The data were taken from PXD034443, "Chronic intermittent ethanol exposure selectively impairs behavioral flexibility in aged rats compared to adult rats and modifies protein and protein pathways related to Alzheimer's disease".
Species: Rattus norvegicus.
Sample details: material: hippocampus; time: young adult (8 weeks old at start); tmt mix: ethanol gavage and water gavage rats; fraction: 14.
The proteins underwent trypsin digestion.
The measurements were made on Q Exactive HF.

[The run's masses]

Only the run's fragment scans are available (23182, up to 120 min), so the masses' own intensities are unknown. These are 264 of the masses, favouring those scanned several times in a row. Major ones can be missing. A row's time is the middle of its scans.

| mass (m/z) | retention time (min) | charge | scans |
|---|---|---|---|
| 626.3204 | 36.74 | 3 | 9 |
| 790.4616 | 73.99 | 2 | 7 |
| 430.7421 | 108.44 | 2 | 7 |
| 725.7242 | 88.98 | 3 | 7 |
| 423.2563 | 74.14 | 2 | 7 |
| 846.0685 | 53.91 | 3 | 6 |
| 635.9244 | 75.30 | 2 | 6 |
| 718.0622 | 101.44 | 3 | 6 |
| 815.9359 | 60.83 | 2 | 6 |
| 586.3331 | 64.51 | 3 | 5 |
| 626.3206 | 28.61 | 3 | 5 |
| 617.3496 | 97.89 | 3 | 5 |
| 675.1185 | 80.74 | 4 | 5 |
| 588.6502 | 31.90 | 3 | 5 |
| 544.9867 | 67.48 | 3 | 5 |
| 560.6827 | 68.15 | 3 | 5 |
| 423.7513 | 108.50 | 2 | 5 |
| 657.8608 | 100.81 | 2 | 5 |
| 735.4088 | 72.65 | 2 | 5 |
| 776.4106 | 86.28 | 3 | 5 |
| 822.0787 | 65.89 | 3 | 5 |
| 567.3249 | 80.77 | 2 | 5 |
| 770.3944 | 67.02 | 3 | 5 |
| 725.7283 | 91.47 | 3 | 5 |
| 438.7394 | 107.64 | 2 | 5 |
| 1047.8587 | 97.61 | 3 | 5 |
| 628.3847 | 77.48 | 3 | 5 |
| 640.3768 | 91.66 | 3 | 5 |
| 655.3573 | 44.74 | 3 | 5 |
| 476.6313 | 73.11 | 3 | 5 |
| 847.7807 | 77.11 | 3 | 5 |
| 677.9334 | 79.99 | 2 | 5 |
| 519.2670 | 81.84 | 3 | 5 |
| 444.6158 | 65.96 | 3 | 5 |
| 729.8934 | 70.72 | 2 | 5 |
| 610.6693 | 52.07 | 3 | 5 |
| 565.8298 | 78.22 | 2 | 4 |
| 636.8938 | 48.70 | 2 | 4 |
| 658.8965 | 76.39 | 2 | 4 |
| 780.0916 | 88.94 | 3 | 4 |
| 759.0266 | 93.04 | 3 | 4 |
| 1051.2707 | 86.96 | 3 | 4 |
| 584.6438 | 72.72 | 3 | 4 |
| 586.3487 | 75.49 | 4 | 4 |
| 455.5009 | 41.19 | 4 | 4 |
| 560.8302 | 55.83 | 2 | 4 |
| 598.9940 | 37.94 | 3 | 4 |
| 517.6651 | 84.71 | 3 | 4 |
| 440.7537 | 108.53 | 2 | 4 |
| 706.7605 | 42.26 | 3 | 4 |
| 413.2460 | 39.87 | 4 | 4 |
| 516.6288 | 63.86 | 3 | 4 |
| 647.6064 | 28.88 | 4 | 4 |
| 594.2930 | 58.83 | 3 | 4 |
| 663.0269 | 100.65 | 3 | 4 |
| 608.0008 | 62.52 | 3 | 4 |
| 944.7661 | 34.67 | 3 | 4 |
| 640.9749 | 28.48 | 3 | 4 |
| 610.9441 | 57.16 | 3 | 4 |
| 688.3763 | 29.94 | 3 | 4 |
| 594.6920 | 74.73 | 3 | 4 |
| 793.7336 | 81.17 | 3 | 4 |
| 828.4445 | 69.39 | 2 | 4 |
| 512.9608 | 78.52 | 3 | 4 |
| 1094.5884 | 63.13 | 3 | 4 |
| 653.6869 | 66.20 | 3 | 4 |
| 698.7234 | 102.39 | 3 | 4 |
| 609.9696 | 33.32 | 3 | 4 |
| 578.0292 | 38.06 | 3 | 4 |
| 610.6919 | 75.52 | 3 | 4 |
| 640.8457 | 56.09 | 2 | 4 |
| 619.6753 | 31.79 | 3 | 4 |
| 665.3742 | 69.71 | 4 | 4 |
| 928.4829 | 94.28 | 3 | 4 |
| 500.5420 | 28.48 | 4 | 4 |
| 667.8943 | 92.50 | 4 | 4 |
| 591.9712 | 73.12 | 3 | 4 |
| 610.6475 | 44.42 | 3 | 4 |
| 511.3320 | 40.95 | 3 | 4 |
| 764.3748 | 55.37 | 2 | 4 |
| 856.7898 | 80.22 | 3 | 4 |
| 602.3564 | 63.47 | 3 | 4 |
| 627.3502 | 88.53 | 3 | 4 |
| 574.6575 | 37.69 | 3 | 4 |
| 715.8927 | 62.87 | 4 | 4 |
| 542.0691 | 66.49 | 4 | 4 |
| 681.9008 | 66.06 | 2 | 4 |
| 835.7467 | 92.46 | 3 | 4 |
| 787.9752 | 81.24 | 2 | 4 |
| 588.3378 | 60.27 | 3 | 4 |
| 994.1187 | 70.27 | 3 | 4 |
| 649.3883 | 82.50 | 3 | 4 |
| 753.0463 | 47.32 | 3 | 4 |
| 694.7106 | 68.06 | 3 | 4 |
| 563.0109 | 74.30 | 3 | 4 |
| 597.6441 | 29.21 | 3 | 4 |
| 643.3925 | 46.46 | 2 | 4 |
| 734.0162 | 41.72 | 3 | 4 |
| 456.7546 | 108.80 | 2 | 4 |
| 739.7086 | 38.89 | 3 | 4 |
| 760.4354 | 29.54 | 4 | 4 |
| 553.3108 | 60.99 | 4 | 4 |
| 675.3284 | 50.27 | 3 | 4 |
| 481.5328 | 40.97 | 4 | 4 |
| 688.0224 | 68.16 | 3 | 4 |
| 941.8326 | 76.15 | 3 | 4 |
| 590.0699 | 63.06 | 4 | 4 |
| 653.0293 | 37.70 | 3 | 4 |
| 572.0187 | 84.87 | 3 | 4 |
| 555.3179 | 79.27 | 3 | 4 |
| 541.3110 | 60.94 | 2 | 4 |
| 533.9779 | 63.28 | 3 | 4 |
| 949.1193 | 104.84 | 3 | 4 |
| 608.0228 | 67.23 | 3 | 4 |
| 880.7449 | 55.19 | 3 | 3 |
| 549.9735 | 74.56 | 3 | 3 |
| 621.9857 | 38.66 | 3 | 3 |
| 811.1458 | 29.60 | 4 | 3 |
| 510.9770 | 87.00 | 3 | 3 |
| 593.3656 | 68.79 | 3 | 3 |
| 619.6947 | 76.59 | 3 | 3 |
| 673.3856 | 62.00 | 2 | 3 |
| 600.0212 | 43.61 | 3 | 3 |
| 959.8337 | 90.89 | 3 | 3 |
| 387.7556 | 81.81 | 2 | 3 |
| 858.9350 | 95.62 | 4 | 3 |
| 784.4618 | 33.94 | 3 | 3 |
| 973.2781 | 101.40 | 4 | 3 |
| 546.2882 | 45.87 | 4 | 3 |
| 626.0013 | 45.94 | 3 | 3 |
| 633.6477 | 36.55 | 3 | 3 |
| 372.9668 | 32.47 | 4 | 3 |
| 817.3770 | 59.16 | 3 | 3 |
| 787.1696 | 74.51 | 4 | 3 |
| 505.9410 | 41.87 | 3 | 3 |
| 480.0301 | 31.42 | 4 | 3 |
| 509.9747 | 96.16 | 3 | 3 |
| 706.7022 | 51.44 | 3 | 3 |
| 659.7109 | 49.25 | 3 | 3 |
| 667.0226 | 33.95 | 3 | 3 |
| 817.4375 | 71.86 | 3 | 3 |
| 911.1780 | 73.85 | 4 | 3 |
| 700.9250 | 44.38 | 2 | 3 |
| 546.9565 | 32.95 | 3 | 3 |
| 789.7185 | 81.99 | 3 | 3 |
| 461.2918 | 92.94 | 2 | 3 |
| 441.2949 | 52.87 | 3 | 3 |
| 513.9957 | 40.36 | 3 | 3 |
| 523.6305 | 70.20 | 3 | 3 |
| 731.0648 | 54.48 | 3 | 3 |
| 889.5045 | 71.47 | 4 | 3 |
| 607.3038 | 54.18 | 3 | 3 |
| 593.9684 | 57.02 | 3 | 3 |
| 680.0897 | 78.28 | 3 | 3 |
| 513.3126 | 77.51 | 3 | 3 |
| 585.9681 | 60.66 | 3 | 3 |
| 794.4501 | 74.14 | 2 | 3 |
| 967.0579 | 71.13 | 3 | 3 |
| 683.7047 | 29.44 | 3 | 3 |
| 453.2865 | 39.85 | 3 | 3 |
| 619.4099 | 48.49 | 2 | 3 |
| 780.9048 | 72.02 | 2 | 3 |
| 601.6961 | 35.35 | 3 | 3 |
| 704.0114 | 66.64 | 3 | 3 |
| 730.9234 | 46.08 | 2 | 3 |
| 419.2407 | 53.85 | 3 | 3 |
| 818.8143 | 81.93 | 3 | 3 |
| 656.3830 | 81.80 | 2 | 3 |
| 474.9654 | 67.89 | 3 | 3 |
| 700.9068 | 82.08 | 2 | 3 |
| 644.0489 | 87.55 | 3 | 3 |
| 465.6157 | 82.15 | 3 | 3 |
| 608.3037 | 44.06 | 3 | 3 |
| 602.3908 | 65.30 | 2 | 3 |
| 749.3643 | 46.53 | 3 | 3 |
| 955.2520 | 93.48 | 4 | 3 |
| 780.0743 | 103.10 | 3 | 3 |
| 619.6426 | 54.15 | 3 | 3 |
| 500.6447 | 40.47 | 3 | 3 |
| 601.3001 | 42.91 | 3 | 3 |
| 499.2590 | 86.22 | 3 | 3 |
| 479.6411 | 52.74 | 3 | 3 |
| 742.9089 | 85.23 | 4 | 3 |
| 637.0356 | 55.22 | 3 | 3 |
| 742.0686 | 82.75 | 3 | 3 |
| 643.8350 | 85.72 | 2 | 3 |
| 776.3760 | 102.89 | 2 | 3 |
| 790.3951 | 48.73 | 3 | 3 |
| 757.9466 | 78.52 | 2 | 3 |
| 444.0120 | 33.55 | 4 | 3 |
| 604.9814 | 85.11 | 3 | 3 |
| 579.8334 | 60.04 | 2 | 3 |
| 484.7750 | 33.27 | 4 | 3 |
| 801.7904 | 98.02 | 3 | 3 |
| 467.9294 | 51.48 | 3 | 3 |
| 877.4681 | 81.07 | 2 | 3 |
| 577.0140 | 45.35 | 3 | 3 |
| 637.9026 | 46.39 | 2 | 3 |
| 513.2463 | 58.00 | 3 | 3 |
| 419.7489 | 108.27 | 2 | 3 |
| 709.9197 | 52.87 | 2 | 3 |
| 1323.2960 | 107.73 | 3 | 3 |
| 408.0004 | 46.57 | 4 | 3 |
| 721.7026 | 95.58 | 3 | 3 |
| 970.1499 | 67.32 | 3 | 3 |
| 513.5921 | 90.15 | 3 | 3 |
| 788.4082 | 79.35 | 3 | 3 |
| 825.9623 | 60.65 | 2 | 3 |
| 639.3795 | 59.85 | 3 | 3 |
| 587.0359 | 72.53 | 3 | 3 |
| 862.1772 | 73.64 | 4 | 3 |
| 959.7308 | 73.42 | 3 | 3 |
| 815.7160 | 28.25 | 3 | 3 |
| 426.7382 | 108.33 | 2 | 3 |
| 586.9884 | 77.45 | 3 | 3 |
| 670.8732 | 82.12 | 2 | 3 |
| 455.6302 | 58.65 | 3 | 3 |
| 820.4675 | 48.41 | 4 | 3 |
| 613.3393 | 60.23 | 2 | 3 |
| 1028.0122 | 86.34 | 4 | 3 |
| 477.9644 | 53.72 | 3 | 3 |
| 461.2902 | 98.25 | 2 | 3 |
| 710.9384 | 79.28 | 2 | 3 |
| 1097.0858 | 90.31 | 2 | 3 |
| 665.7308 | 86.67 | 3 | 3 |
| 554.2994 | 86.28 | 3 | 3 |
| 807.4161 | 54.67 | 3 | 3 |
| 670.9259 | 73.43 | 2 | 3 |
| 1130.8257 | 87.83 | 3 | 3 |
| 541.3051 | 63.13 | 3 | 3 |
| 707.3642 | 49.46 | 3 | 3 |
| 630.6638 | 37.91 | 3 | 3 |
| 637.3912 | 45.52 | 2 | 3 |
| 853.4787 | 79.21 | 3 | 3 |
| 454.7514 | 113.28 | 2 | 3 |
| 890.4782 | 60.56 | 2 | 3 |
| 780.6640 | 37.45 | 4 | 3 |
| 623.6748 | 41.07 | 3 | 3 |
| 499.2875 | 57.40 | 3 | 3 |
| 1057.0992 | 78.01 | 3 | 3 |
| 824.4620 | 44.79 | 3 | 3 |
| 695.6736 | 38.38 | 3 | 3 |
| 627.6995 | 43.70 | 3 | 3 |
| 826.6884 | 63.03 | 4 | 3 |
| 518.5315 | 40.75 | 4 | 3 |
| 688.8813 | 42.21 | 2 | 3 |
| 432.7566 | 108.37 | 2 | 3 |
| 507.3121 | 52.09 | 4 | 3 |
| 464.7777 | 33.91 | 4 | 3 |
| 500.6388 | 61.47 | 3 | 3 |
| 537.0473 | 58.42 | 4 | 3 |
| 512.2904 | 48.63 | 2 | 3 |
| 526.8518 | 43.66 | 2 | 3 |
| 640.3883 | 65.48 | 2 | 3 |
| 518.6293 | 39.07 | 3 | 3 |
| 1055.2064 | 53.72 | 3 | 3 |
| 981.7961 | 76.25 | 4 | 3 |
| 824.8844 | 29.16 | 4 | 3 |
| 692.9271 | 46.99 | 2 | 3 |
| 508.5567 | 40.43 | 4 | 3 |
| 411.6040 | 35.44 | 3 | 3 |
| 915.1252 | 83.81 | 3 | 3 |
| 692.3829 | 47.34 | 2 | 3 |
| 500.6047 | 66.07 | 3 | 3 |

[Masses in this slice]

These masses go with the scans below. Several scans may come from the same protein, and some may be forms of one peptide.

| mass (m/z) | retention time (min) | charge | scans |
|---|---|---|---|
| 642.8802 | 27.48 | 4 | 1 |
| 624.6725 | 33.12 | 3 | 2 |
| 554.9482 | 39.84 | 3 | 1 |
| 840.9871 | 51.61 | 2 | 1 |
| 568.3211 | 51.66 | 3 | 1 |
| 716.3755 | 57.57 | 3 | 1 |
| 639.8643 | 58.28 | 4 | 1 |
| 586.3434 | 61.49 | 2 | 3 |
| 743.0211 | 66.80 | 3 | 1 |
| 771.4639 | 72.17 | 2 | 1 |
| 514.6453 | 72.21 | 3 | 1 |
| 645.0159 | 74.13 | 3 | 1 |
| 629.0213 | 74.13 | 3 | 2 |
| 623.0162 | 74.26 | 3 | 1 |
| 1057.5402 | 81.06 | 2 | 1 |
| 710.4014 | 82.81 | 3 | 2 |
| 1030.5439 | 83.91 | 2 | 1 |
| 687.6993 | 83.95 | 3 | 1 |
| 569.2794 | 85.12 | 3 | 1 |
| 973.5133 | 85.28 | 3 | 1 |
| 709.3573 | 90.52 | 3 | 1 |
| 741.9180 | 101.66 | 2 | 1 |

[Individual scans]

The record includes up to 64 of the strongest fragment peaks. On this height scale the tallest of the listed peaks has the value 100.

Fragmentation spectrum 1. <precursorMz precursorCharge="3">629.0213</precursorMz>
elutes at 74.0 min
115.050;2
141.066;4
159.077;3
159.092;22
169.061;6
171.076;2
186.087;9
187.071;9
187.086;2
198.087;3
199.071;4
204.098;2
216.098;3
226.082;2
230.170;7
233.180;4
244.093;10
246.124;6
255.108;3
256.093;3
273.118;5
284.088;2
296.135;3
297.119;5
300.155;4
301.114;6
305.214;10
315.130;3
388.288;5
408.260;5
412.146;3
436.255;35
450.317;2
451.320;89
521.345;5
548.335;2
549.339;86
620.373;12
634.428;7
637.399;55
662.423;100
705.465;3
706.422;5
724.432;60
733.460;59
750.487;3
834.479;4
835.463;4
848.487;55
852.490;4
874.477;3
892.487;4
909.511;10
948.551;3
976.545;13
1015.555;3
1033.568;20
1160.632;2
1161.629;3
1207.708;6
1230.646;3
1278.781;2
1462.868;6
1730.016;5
Call: (tmtpro)-MLLADQGQSWK(tmtpro) 99%
Ion assignments: 451.320 -> y1 | 637.399 -> y2 | 724.432 -> y3 | 852.490 -> y4 | 909.511 -> y5 | 436.255 -> b1 | 549.339 -> b2 | 662.423 -> b3 | 733.460 -> b4 | 848.487 -> b5 | 976.545 -> b6 | 1033.568 -> b7 | 1161.629 -> b8 | 620.373 -> y2-NH3 | 706.422 -> y3-H2O | 834.479 -> y4-H2O | 835.463 -> y4-NH3 | 892.487 -> y5-NH3 | 1015.555 -> b7-H2O | 1230.646 -> b9-H2O | 408.260 -> a1 | 521.345 -> a2 | 634.428 -> a3 | 705.465 -> a4 | 948.551 -> a6 | 159.077 -> internal AD-CO | 186.087 -> internal QG | 187.071 -> internal AD | 198.087 -> internal QS-H2O | 216.098 -> internal QS | 244.093 -> internal DQ | 255.108 -> internal GQS-H2O | 273.118 -> internal GQS | 300.155 -> internal LAD | 301.114 -> internal DQG | 315.130 -> internal ADQ | 159.092 -> immonium W | 305.214 -> cleaved tag

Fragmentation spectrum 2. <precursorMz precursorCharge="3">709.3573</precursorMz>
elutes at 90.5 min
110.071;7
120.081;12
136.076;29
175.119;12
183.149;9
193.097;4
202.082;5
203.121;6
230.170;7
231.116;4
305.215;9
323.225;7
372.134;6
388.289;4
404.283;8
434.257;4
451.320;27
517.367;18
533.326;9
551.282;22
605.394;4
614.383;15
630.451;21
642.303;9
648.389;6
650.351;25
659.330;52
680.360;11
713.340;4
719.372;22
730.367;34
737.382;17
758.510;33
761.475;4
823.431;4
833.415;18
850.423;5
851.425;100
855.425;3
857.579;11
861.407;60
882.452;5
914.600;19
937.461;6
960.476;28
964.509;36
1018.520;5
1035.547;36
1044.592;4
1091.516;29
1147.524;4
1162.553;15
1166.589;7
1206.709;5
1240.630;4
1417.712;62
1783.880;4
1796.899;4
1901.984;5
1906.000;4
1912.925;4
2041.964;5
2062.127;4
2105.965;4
Call: (tmtpro)-MDVSNLAMVMAPNC(cam)LR 99%
Ion assignments: 175.119 -> y1 | 659.330 -> y5 | 730.367 -> y6 | 861.407 -> y7 | 960.476 -> y8 | 1091.516 -> y9 | 1162.553 -> y10 | 551.282 -> b2 | 650.351 -> b3 | 737.382 -> b4 | 851.425 -> b5 | 964.509 -> b6 | 1035.547 -> b7 | 1166.589 -> b8 | 642.303 -> y5-NH3 | 713.340 -> y6-NH3 | 719.372 -> b4-H2O | 833.415 -> b5-H2O | 1018.520 -> b7-NH3 | 823.431 -> a5 | 202.082 -> internal SN | 203.121 -> internal MV-CO | 231.116 -> internal MV | 372.134 -> internal PNC(cam) | 305.215 -> cleaved tag

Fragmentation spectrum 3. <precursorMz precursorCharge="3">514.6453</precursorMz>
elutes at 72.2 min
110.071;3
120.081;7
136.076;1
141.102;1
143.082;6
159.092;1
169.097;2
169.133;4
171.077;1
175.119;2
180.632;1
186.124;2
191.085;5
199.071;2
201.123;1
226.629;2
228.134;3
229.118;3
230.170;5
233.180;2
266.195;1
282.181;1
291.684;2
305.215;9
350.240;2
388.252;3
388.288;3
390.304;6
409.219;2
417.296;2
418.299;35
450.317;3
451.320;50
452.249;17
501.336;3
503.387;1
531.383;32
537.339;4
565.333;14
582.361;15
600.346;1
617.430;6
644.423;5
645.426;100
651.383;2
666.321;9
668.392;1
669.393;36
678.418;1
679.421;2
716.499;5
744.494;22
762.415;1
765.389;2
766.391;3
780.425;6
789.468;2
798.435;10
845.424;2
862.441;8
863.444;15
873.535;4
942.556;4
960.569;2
Call: (tmtpro)-LLNVESMK(tmtpro) 99%
Ion assignments: 451.320 -> y1 | 582.361 -> y2 | 291.684 -> y2++ | 669.393 -> y3 | 798.435 -> y4 | 418.299 -> b1 | 531.383 -> b2 | 645.426 -> b3 | 744.494 -> b4 | 873.535 -> b5 | 960.569 -> b6 | 565.333 -> y2-NH3 | 651.383 -> y3-H2O | 780.425 -> y4-H2O | 942.556 -> b6-H2O | 390.304 -> a1 | 503.387 -> a2 | 617.430 -> a3 | 716.499 -> a4 | 201.123 -> internal VE-CO | 228.134 -> internal LN | 229.118 -> internal VE | 305.215 -> cleaved tag

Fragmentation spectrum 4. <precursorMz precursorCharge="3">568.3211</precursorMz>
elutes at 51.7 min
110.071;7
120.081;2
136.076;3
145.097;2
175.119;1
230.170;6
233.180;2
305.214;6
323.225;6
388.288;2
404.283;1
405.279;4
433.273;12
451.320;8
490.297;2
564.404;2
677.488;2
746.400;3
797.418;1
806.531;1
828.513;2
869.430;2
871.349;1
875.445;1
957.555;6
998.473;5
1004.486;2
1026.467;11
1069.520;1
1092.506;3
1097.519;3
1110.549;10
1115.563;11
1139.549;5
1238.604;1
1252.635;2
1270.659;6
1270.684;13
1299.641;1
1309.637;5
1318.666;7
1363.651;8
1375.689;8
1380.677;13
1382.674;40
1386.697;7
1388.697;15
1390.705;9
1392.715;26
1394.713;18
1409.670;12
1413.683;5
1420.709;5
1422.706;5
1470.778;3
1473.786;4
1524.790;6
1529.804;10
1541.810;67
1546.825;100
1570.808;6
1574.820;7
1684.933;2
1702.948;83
Call: (tmtpro)-QPSEEEIIK(tmtpro), carrying a sodium ion in place of a proton (+21.982 Da) at an undetermined site 40%
Ion assignments: 451.320 -> y1 | 564.404 -> y2 | 677.488 -> y3 | 828.513 -> y4 | 957.555 -> y5 | 1270.684 -> y8 | 433.273 -> b1 | 746.400 -> b4 | 875.445 -> b5 | 1026.467 -> b6 | 1139.549 -> b7 | 1252.635 -> b8 | 405.279 -> a1 | 998.473 -> a6 | 1702.948 -> precursor | 305.214 -> cleaved tag

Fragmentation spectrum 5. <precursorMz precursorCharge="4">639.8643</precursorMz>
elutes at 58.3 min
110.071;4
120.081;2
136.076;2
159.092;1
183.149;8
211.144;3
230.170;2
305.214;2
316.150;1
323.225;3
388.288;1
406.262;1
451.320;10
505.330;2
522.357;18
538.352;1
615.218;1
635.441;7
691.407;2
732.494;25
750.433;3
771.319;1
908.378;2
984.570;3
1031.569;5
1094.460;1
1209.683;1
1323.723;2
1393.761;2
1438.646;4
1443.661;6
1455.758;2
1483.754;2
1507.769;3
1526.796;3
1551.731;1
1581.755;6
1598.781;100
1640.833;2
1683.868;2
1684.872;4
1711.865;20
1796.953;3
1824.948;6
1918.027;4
Call: (tmtpro)-TVWHRPQNC(cam)DIIPLAK(tmtpro) 99%
Ion assignments: 451.320 -> y1 | 522.357 -> y2 | 635.441 -> y3 | 732.494 -> y4 | 406.262 -> b1 | 505.330 -> b2 | 691.407 -> b3 | 984.570 -> b5 | 1209.683 -> b7 | 1323.723 -> b8 | 1483.754 -> b9 | 1598.781 -> b10 | 1711.865 -> b11 | 1824.948 -> b12 | 1581.755 -> b10-NH3 | 1455.758 -> a9 | 1683.868 -> a11 | 1796.953 -> a12 | 183.149 -> internal IP-CO | 211.144 -> internal IP | 615.218 -> internal PQNC(cam)D | 110.071 -> immonium H | 159.092 -> immonium W | 305.214 -> cleaved tag

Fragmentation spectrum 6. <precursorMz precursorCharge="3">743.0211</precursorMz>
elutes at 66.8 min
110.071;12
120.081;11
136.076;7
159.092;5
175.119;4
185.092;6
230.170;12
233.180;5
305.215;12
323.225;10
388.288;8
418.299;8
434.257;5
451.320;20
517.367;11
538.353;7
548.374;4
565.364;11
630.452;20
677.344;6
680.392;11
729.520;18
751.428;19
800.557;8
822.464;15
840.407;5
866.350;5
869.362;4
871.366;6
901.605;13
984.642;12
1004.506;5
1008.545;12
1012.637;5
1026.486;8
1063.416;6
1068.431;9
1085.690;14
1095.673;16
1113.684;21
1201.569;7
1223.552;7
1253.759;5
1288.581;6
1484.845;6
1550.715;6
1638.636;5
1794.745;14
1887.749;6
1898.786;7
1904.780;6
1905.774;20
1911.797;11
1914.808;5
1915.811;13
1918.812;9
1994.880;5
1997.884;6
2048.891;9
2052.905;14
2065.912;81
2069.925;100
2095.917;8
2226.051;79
Call: (tmtpro)-ENEYVFDEYTC(cam)K(tmtpro), carrying a sodium ion in place of a proton (+21.982 Da) at an undetermined site 40%
Ion assignments: 451.320 -> y1 | 1026.486 -> y5 | 1288.581 -> y7 | 1550.715 -> y9 | 434.257 -> b1 | 677.344 -> b3 | 840.407 -> b4 | 1201.569 -> b7 | 120.081 -> immonium F | 136.076 -> immonium Y | 305.215 -> cleaved tag

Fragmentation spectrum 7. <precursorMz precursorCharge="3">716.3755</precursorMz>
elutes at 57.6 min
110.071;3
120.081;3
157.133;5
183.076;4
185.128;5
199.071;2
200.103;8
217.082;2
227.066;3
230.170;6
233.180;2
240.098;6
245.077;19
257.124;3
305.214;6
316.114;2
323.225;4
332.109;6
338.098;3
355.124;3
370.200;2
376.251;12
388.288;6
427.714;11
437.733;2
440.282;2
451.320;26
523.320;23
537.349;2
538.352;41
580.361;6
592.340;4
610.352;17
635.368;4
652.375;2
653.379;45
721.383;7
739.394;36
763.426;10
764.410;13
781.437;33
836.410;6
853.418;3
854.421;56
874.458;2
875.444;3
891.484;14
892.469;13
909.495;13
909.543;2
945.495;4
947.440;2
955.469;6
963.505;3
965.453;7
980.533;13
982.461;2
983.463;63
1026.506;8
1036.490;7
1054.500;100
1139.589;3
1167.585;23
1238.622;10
Call: (tmtpro)-AFSEDEALAQQDSK(tmtpro) 99%
Ion assignments: 451.320 -> y1 | 538.352 -> y2 | 653.379 -> y3 | 781.437 -> y4 | 909.495 -> y5 | 980.533 -> y6 | 376.251 -> b1 | 523.320 -> b2 | 610.352 -> b3 | 739.394 -> b4 | 854.421 -> b5 | 983.463 -> b6 | 1054.500 -> b7 | 1167.585 -> b8 | 1238.622 -> b9 | 635.368 -> y3-H2O | 763.426 -> y4-H2O | 764.410 -> y4-NH3 | 891.484 -> y5-H2O | 892.469 -> y5-NH3 | 963.505 -> y6-NH3 | 592.340 -> b3-H2O | 721.383 -> b4-H2O | 836.410 -> b5-H2O | 965.453 -> b6-H2O | 1036.490 -> b7-H2O | 955.469 -> a6 | 1026.506 -> a7 | 1139.589 -> a8 | 157.133 -> internal AL-CO | 185.128 -> internal AL | 199.071 -> internal SE-H2O | 200.103 -> internal AQ | 217.082 -> internal SE | 227.066 -> internal ED-H2O | 245.077 -> internal ED | 257.124 -> internal QQ | 316.114 -> internal DEA | 332.109 -> internal SED | 120.081 -> immonium F | 305.214 -> cleaved tag

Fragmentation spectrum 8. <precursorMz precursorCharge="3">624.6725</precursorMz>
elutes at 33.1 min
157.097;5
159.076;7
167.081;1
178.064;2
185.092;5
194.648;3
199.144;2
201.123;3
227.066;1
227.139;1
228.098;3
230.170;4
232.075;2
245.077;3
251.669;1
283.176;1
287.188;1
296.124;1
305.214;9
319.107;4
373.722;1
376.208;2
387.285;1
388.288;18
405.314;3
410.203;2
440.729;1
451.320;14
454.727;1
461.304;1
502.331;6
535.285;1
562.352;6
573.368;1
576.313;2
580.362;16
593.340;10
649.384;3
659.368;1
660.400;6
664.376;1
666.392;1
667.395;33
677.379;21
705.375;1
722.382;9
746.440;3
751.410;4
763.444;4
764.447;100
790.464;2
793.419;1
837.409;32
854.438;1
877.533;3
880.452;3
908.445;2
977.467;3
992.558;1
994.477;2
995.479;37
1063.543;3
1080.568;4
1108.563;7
Call: SAC(cam)K(tmtpro)EDIPSEK(tmtpro) 99%
Ion assignments: 451.320 -> y1 | 580.362 -> y2 | 667.395 -> y3 | 764.447 -> y4 | 877.533 -> y5 | 992.558 -> y6 | 159.076 -> b2 | 319.107 -> b3 | 751.410 -> b4 | 376.208 -> b4++ | 880.452 -> b5 | 440.729 -> b5++ | 995.479 -> b6 | 1108.563 -> b7 | 562.352 -> y2-H2O | 649.384 -> y3-H2O | 746.440 -> y4-H2O | 373.722 -> y4-H2O++ | 977.467 -> b6-H2O | 1080.568 -> a7 | 157.097 -> internal PS-CO | 167.081 -> internal PS-H2O | 185.092 -> internal PS | 227.066 -> internal ED-H2O | 232.075 -> internal AC(cam) | 245.077 -> internal ED | 593.340 -> internal C(cam)K(tmtpro) | 659.368 -> internal K(tmtpro)ED-H2O | 664.376 -> internal AC(cam)K(tmtpro) | 677.379 -> internal K(tmtpro)ED | 722.382 -> internal C(cam)K(tmtpro)E | 790.464 -> internal K(tmtpro)EDI | 793.419 -> internal AC(cam)K(tmtpro)E | 837.409 -> internal C(cam)K(tmtpro)ED | 305.214 -> cleaved tag

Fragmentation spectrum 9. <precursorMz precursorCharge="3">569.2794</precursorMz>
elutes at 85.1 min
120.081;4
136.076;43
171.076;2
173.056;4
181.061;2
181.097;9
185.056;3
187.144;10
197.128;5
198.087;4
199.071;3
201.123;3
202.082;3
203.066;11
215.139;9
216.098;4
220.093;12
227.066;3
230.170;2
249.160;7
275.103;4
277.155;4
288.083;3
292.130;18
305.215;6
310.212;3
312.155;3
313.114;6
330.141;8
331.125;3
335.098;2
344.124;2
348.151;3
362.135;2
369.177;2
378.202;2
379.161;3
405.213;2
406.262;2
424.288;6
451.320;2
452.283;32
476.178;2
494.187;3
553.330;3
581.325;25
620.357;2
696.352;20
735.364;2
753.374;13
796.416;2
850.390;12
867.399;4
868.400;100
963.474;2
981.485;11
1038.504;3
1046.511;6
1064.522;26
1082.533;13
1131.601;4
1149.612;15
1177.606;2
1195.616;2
Call: (tmtpro)-FEDGDLTLYQSN 99%
Ion assignments: 220.093 -> y2 | 348.151 -> y3 | 452.283 -> b1 | 581.325 -> b2 | 696.352 -> b3 | 753.374 -> b4 | 868.400 -> b5 | 981.485 -> b6 | 1082.533 -> b7 | 1195.616 -> b8 | 202.082 -> y2-H2O | 203.066 -> y2-NH3 | 330.141 -> y3-H2O | 331.125 -> y3-NH3 | 494.187 -> y4-NH3 | 735.364 -> b4-H2O | 850.390 -> b5-H2O | 963.474 -> b6-H2O | 1064.522 -> b7-H2O | 1177.606 -> b8-H2O | 424.288 -> a1 | 553.330 -> a2 | 173.056 -> internal DG | 187.144 -> internal LT-CO | 197.128 -> internal LT-H2O | 198.087 -> internal QS-H2O | 215.139 -> internal LT | 216.098 -> internal QS | 249.160 -> internal LY-CO | 277.155 -> internal LY | 288.083 -> internal DGD | 292.130 -> internal YQ | 378.202 -> internal TLY | 379.161 -> internal YQS | 405.213 -> internal LYQ | 120.081 -> immonium F | 136.076 -> immonium Y | 305.215 -> cleaved tag

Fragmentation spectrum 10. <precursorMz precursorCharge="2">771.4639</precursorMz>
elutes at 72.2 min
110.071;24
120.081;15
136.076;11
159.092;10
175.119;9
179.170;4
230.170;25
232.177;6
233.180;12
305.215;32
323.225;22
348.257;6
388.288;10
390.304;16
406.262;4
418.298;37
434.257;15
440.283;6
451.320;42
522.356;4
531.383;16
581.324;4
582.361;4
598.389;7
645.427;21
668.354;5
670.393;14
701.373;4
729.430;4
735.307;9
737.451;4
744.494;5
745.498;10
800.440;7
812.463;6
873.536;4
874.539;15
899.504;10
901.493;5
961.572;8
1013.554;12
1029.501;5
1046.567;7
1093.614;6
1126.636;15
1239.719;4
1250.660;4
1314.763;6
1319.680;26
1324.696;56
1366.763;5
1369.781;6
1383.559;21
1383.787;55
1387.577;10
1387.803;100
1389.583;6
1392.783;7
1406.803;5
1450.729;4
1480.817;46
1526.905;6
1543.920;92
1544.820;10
Same neutral mass as scan 3, at another charge and at about the same time. Shared peaks include scan 3's b1, b2, b3, b4, b5, y1 and y2.
Call: (tmtpro)-LLNVESMK(tmtpro) 90%
Ion assignments: 451.320 -> y1 | 582.361 -> y2 | 418.298 -> b1 | 531.383 -> b2 | 645.427 -> b3 | 744.494 -> b4 | 873.536 -> b5 | 390.304 -> a1 | 305.215 -> cleaved tag

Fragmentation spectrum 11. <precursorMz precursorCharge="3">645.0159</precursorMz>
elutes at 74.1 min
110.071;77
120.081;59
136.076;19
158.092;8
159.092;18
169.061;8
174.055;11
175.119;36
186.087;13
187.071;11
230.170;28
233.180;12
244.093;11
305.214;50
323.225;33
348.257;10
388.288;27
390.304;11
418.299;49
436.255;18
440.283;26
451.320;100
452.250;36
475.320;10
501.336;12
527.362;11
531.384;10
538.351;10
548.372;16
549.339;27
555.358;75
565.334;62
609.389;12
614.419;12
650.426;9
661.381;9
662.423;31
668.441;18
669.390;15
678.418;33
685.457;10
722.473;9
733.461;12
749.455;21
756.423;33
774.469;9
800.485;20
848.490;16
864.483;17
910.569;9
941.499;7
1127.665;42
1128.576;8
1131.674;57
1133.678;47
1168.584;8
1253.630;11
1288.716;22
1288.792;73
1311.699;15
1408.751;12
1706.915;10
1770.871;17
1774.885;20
Call: (tmtpro)-M(ox)LLADQGQSW(diox)K(tmtpro) 90%
Ion assignments: 451.320 -> y1 | 669.390 -> y2 | 756.423 -> y3 | 941.499 -> y5 | 452.250 -> b1 | 565.334 -> b2 | 678.418 -> b3 | 749.455 -> b4 | 864.483 -> b5 | 501.336 -> b2-CH4SO | 614.419 -> b3-CH4SO | 685.457 -> b4-CH4SO | 800.485 -> b5-CH4SO | 650.426 -> a3 | 159.092 -> immonium W | 305.214 -> cleaved tag

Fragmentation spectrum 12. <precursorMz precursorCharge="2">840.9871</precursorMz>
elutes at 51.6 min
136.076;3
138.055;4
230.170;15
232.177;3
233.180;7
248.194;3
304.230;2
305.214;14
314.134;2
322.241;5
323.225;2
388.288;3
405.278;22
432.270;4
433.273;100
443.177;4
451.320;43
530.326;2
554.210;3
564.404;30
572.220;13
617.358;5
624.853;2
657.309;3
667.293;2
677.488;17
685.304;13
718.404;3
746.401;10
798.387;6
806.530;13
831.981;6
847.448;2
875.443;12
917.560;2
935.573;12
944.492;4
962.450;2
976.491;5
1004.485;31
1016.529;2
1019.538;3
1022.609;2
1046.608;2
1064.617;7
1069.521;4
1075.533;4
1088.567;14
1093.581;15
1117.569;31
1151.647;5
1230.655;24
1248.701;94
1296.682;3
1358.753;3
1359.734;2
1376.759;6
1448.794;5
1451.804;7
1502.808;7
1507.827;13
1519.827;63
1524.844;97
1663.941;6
Call: (tmtpro)-QPSEEEIIK(tmtpro) 99%
Ion assignments: 451.320 -> y1 | 564.404 -> y2 | 677.488 -> y3 | 806.530 -> y4 | 935.573 -> y5 | 1064.617 -> y6 | 1151.647 -> y7 | 1248.701 -> y8 | 624.853 -> y8++ | 433.273 -> b1 | 530.326 -> b2 | 617.358 -> b3 | 746.401 -> b4 | 875.443 -> b5 | 1004.485 -> b6 | 1117.569 -> b7 | 1230.655 -> b8 | 917.560 -> y5-H2O | 1046.608 -> y6-H2O | 405.278 -> a1 | 718.404 -> a4 | 847.448 -> a5 | 976.491 -> a6 | 831.981 -> precursor-H2O++ | 314.134 -> internal PSE | 443.177 -> internal PSEE | 572.220 -> internal PSEEE | 685.304 -> internal PSEEEI | 305.214 -> cleaved tag

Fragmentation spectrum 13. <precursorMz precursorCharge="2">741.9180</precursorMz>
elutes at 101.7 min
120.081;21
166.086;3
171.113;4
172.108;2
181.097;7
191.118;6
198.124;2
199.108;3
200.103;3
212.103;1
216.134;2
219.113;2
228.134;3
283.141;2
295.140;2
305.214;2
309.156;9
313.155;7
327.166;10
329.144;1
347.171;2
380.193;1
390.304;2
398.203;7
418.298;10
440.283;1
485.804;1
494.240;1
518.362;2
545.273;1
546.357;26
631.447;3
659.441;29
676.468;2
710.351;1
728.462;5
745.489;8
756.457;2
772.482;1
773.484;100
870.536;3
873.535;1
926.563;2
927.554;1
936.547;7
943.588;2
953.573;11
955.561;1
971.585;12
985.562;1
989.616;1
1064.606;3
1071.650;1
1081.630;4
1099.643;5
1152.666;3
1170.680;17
Call: (tmtpro)-LQLNPTQAFF 99%
Ion assignments: 166.086 -> y1 | 313.155 -> y2 | 710.351 -> y6 | 418.298 -> b1 | 546.357 -> b2 | 659.441 -> b3 | 773.484 -> b4 | 870.536 -> b5 | 971.585 -> b6 | 1099.643 -> b7 | 1170.680 -> b8 | 494.240 -> y4-H2O | 756.457 -> b4-NH3 | 953.573 -> b6-H2O | 1081.630 -> b7-H2O | 1152.666 -> b8-H2O | 390.304 -> a1 | 518.362 -> a2 | 631.447 -> a3 | 745.489 -> a4 | 943.588 -> a6 | 1071.650 -> a7 | 171.113 -> internal PT-CO | 172.108 -> internal QA-CO | 181.097 -> internal PT-H2O | 191.118 -> internal AF-CO | 199.108 -> internal PT | 200.103 -> internal QA | 212.103 -> internal NP | 219.113 -> internal AF | 228.134 -> internal LN | 309.156 -> internal PTQ-H2O | 327.166 -> internal PTQ | 347.171 -> internal QAF | 398.203 -> internal PTQA | 545.273 -> internal PTQAF | 120.081 -> immonium F | 305.214 -> cleaved tag

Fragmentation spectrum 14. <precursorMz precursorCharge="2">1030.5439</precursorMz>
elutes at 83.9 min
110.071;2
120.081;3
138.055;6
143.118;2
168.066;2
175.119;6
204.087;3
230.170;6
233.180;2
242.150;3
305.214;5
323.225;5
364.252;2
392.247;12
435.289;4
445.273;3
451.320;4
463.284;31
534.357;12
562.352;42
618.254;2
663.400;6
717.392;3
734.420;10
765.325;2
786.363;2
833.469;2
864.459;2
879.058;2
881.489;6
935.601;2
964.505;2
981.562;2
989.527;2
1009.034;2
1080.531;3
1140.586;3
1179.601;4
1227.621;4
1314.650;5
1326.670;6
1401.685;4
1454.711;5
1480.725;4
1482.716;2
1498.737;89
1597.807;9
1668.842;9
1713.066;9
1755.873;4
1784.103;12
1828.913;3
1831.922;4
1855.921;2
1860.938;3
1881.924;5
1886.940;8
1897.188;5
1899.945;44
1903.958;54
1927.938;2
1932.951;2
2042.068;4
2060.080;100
Call: (tmtpro)-SAVPSSSC(cam)VFPTFTLR 99%
Ion assignments: 175.119 -> y1 | 734.420 -> y6 | 881.489 -> y7 | 1140.586 -> y9 | 1227.621 -> y10 | 1314.650 -> y11 | 1401.685 -> y12 | 1498.737 -> y13 | 1597.807 -> y14 | 1668.842 -> y15 | 392.247 -> b1 | 463.284 -> b2 | 562.352 -> b3 | 833.469 -> b6 | 1080.531 -> b8 | 1179.601 -> b9 | 1326.670 -> b10 | 717.392 -> y6-NH3 | 864.459 -> y7-NH3 | 1480.725 -> y13-H2O | 445.273 -> b2-H2O | 364.252 -> a1 | 435.289 -> a2 | 534.357 -> a3 | 2060.080 -> precursor | 618.254 -> internal PSSSC(cam)V | 120.081 -> immonium F | 305.214 -> cleaved tag

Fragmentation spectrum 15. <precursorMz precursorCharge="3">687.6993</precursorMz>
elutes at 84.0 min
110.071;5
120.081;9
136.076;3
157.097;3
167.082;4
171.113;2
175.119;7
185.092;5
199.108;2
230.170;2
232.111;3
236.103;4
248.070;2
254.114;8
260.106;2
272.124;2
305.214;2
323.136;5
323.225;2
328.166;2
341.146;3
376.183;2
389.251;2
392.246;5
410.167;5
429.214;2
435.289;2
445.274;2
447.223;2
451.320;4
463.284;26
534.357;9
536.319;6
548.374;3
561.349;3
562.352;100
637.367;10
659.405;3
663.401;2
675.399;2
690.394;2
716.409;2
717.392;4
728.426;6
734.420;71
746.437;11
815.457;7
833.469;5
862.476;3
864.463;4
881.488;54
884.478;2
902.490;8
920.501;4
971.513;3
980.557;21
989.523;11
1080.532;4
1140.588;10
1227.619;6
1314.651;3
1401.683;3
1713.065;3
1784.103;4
Call: (tmtpro)-SAVPSSSC(cam)VFPTFTLR isolated at M+1 99%
Ion assignments: 175.119 -> y1 | 389.251 -> y3 | 536.319 -> y4 | 637.367 -> y5 | 734.420 -> y6 | 881.488 -> y7 | 980.557 -> y8 | 1140.588 -> y9 | 1227.619 -> y10 | 1314.651 -> y11 | 1401.683 -> y12 | 392.246 -> b1 | 463.284 -> b2 | 562.352 -> b3 | 659.405 -> b4 | 746.437 -> b5 | 833.469 -> b6 | 920.501 -> b7 | 1080.532 -> b8 | 716.409 -> y6-H2O | 717.392 -> y6-NH3 | 864.463 -> y7-NH3 | 445.274 -> b2-H2O | 728.426 -> b5-H2O | 815.457 -> b6-H2O | 902.490 -> b7-H2O | 435.289 -> a2 | 534.357 -> a3 | 157.097 -> internal PS-CO | 167.082 -> internal PS-H2O | 171.113 -> internal AV | 185.092 -> internal PS | 199.108 -> internal PT | 232.111 -> internal C(cam)V-CO | 248.070 -> internal SC(cam) | 254.114 -> internal PSS-H2O | 260.106 -> internal C(cam)V | 272.124 -> internal PSS | 447.223 -> internal PTFT | 120.081 -> immonium F | 305.214 -> cleaved tag

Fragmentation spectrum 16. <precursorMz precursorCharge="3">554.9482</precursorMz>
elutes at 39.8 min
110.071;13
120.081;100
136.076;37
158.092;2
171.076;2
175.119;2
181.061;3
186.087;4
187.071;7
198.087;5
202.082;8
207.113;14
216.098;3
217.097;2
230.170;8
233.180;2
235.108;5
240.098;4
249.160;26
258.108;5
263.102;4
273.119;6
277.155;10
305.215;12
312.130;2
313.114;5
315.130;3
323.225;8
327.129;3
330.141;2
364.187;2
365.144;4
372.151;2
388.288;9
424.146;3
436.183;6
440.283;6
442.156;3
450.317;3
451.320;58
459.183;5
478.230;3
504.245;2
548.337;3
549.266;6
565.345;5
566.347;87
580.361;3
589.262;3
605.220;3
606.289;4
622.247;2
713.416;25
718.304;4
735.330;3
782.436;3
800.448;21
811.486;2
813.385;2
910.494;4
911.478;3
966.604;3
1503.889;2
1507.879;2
Call: IYSNAGEQSFDK(tmtpro) 99%
Ion assignments: 451.320 -> y1 | 566.347 -> y2 | 713.416 -> y3 | 800.448 -> y4 | 277.155 -> b2 | 364.187 -> b3 | 478.230 -> b4 | 549.266 -> b5 | 606.289 -> b6 | 735.330 -> b7 | 548.337 -> y2-H2O | 782.436 -> y4-H2O | 910.494 -> y5-H2O | 911.478 -> y5-NH3 | 589.262 -> b6-NH3 | 718.304 -> b7-NH3 | 249.160 -> a2 | 158.092 -> internal NA-CO | 186.087 -> internal NA | 187.071 -> internal GE | 198.087 -> internal QS-H2O | 202.082 -> internal SN | 207.113 -> internal SF-CO | 216.098 -> internal QS | 217.097 -> internal SF-H2O | 235.108 -> internal SF | 240.098 -> internal EQ-H2O | 258.108 -> internal EQ | 263.102 -> internal FD | 273.119 -> internal SNA | 315.130 -> internal GEQ | 330.141 -> internal SNAG | 365.144 -> internal YSN | 372.151 -> internal NAGE | 436.183 -> internal YSNA | 120.081 -> immonium F | 136.076 -> immonium Y | 305.215 -> cleaved tag

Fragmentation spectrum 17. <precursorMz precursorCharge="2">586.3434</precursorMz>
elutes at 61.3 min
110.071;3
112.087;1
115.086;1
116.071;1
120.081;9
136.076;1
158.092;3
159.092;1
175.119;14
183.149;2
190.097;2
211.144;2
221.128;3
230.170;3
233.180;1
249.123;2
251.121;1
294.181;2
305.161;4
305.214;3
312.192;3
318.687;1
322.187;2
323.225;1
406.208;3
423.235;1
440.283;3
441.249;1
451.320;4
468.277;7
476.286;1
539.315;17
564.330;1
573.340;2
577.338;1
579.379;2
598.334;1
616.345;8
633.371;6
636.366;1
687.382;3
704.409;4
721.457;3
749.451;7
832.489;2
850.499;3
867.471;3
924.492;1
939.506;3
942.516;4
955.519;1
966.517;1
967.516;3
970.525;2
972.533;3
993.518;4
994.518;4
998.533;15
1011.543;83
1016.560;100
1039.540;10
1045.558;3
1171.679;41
Call: (tmtpro)-YAPLTFR 99%
Ion assignments: 175.119 -> y1 | 322.187 -> y2 | 423.235 -> y3 | 633.371 -> y5 | 704.409 -> y6 | 468.277 -> b1 | 539.315 -> b2 | 636.366 -> b3 | 749.451 -> b4 | 850.499 -> b5 | 158.092 -> y1-NH3 | 305.161 -> y2-NH3 | 406.208 -> y3-NH3 | 616.345 -> y5-NH3 | 687.382 -> y6-NH3 | 832.489 -> b5-H2O | 440.283 -> a1 | 721.457 -> a4 | 577.338 -> precursor-H2O++ | 1171.679 -> precursor | 294.181 -> internal PLT-H2O | 312.192 -> internal PLT | 112.087 -> immonium R-NH3 | 120.081 -> immonium F | 136.076 -> immonium Y | 305.214 -> cleaved tag

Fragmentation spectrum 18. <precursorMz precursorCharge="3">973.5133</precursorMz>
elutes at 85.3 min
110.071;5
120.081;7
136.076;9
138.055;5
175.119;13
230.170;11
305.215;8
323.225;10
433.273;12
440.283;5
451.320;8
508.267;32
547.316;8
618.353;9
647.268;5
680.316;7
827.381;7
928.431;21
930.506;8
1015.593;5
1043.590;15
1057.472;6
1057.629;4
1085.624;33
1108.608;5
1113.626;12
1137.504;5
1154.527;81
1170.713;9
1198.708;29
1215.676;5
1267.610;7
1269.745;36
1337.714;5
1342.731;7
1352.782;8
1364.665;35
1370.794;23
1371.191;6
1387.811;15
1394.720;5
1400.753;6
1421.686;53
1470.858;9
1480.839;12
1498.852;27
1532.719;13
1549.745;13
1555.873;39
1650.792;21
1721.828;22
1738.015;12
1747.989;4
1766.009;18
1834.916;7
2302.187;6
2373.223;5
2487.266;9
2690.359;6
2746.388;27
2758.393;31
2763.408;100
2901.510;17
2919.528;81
Call: no confident match

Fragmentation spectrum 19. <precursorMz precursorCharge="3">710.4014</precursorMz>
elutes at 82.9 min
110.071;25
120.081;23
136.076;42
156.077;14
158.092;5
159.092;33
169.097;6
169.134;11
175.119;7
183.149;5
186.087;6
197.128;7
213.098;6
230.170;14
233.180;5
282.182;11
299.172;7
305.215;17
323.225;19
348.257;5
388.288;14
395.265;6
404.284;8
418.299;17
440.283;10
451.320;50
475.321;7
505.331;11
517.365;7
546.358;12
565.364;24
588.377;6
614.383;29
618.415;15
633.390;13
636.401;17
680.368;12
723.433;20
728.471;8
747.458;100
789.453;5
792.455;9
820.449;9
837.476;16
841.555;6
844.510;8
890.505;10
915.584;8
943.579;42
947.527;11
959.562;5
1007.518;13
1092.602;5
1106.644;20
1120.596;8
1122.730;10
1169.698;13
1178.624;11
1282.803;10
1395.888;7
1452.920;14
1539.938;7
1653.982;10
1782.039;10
Call: no confident match

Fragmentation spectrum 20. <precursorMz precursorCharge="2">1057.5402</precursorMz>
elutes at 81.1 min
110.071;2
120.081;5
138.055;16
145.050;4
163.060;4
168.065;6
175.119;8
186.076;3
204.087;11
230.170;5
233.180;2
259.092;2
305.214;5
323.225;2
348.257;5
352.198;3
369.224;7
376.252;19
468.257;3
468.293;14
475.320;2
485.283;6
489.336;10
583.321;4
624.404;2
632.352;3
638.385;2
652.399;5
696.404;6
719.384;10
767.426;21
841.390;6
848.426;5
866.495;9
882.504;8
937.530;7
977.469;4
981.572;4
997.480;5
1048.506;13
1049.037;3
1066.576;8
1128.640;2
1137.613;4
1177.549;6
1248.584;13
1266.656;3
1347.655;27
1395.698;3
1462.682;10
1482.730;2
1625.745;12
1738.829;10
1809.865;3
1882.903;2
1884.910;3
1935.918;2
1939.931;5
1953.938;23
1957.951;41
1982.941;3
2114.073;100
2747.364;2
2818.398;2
Call: (tmtpro)-ALYDVAEAEESFPAAAR 99%
Ion assignments: 175.119 -> y1 | 485.283 -> y5 | 632.352 -> y6 | 719.384 -> y7 | 848.426 -> y8 | 977.469 -> y9 | 1048.506 -> y10 | 1177.549 -> y11 | 1248.584 -> y12 | 1347.655 -> y13 | 1462.682 -> y14 | 1625.745 -> y15 | 1738.829 -> y16 | 376.252 -> b1 | 489.336 -> b2 | 652.399 -> b3 | 767.426 -> b4 | 866.495 -> b5 | 937.530 -> b6 | 1066.576 -> b7 | 1137.613 -> b8 | 1266.656 -> b9 | 1395.698 -> b10 | 1482.730 -> b11 | 468.257 -> y5-NH3 | 348.257 -> a1 | 624.404 -> a3 | 1049.037 -> precursor-NH3++ | 2114.073 -> precursor | 259.092 -> internal EE | 120.081 -> immonium F | 305.214 -> cleaved tag

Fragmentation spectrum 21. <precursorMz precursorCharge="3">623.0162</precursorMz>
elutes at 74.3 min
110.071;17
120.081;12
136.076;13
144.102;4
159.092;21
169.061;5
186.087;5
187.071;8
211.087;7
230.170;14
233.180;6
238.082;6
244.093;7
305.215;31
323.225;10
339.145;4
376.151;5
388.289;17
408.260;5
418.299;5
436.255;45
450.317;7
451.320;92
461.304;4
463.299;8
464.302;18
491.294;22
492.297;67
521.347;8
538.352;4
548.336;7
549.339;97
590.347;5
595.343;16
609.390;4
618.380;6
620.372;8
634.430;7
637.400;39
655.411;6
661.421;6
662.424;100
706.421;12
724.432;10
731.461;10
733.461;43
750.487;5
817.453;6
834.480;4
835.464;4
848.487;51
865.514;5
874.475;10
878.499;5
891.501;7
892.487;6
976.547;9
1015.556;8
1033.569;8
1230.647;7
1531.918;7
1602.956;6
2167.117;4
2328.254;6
Against scan 1, this peptide measures about 18.02 Da lighter. Recurring here: that scan's b2, b3, b4, b5, b6, b7, y1 and y2. Shifted by that mass: that scan's y3 to 706.421, y4 to 834.480, y5 to 891.501.
Call: (tmtpro)-MLLADQGQS(-h2o)WK(tmtpro) 85%
Ion assignments: 451.320 -> y1 | 637.400 -> y2 | 706.421 -> y3 | 834.480 -> y4 | 891.501 -> y5 | 436.255 -> b1 | 549.339 -> b2 | 662.424 -> b3 | 733.461 -> b4 | 848.487 -> b5 | 976.547 -> b6 | 1033.569 -> b7 | 1230.647 -> b9 | 620.372 -> y2-NH3 | 817.453 -> y4-NH3 | 874.475 -> y5-NH3 | 1015.556 -> b7-H2O | 408.260 -> a1 | 521.347 -> a2 | 634.430 -> a3 | 186.087 -> internal QG | 187.071 -> internal AD | 244.093 -> internal DQ | 159.092 -> immonium W | 305.215 -> cleaved tag

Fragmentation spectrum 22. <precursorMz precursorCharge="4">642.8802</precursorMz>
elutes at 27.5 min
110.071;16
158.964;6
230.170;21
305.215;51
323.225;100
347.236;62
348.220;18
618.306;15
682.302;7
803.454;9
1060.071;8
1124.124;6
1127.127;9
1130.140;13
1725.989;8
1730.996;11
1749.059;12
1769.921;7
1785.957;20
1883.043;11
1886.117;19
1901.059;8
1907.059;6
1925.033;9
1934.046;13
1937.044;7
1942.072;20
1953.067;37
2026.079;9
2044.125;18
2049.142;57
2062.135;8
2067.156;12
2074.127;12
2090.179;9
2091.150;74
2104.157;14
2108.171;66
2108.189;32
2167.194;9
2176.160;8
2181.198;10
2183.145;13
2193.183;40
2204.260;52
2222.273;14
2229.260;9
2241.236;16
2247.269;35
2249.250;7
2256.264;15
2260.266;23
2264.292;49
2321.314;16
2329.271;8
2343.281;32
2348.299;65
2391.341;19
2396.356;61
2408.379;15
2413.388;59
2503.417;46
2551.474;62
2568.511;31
Call: unassigned

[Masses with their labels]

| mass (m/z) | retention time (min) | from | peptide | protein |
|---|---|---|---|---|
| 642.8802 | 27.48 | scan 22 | no label | - |
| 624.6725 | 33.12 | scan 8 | SAC(cam)K(tmtpro)EDIPSEK(tmtpro) | Pea15 |
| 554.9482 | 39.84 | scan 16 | IYSNAGEQSFDK(tmtpro) | Grm5 |
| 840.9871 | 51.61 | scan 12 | (tmtpro)-QPSEEEIIK(tmtpro) | Pea15 |
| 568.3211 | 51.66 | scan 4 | (tmtpro)-QPSEEEIIK(tmtpro) + a sodium ion in place of a proton (+21.982 Da) (site open) (only a guess) | Pea15, if the peptide is right |
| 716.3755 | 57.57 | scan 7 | (tmtpro)-AFSEDEALAQQDSK(tmtpro) | Arhgap39 |
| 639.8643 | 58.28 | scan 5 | (tmtpro)-TVWHRPQNC(cam)DIIPLAK(tmtpro) | Arhgap39 |
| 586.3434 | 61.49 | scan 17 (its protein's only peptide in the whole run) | (tmtpro)-YAPLTFR | Vti1b (rests on one peptide) |
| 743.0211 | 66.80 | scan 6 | (tmtpro)-ENEYVFDEYTC(cam)K(tmtpro) and a sodium ion in place of a proton (+21.982 Da), position not fixed by the fragments (only a guess) | Grm5, if the peptide is right |
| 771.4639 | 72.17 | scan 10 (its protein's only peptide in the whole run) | (tmtpro)-LLNVESMK(tmtpro) | Tbc1d15 (rests on one peptide) |
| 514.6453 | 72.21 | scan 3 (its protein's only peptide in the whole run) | (tmtpro)-LLNVESMK(tmtpro) | Tbc1d15 (rests on one peptide) |
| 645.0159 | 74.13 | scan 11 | (tmtpro)-M(ox)LLADQGQSW(diox)K(tmtpro) | Gstp1 |
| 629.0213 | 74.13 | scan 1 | (tmtpro)-MLLADQGQSWK(tmtpro) | Gstp1 |
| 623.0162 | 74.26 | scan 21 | (tmtpro)-MLLADQGQS(-h2o)WK(tmtpro) | Gstp1 |
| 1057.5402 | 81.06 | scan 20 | (tmtpro)-ALYDVAEAEESFPAAAR | Grm5 |
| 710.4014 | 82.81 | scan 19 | no label | - |
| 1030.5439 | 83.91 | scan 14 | (tmtpro)-SAVPSSSC(cam)VFPTFTLR | Arhgap39 |
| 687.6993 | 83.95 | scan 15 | (tmtpro)-SAVPSSSC(cam)VFPTFTLR isolated at M+1 | Arhgap39 |
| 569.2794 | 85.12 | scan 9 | (tmtpro)-FEDGDLTLYQSN | Gstp1 |
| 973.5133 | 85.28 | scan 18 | no label | - |
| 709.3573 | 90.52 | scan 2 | (tmtpro)-MDVSNLAMVMAPNC(cam)LR | Arhgap39 |
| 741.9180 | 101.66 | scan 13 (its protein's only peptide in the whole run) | (tmtpro)-LQLNPTQAFF | Map1lc3a (rests on one peptide) |

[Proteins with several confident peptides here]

- Scans 1, 9, 11 and 21: 2 peptides of Glutathione S-transferase P (Gstp1, P04906). These scans cover residues 20-30 and 56-67 of its 210 residues.
- Scans 2, 5, 7, 14 and 15: 4 peptides of Rho GTPase-activating protein 39 (Arhgap39, A6HSD4). These scans cover residues 92-107, 597-610, 666-681 and 1058-1073 of its 1203 residues.
- Scans 8 and 12: 2 peptides of Astrocytic phosphoprotein PEA-15 (Pea15, Q5U318). These scans cover residues 25-35 and 114-122 of its 130 residues. Scan 4 may belong here too.
- Scans 16 and 20: 2 peptides of Metabotropic glutamate receptor 5 (Grm5, P31424). These scans cover residues 247-258 and 995-1011 of its 1203 residues. Scan 6 may belong here too.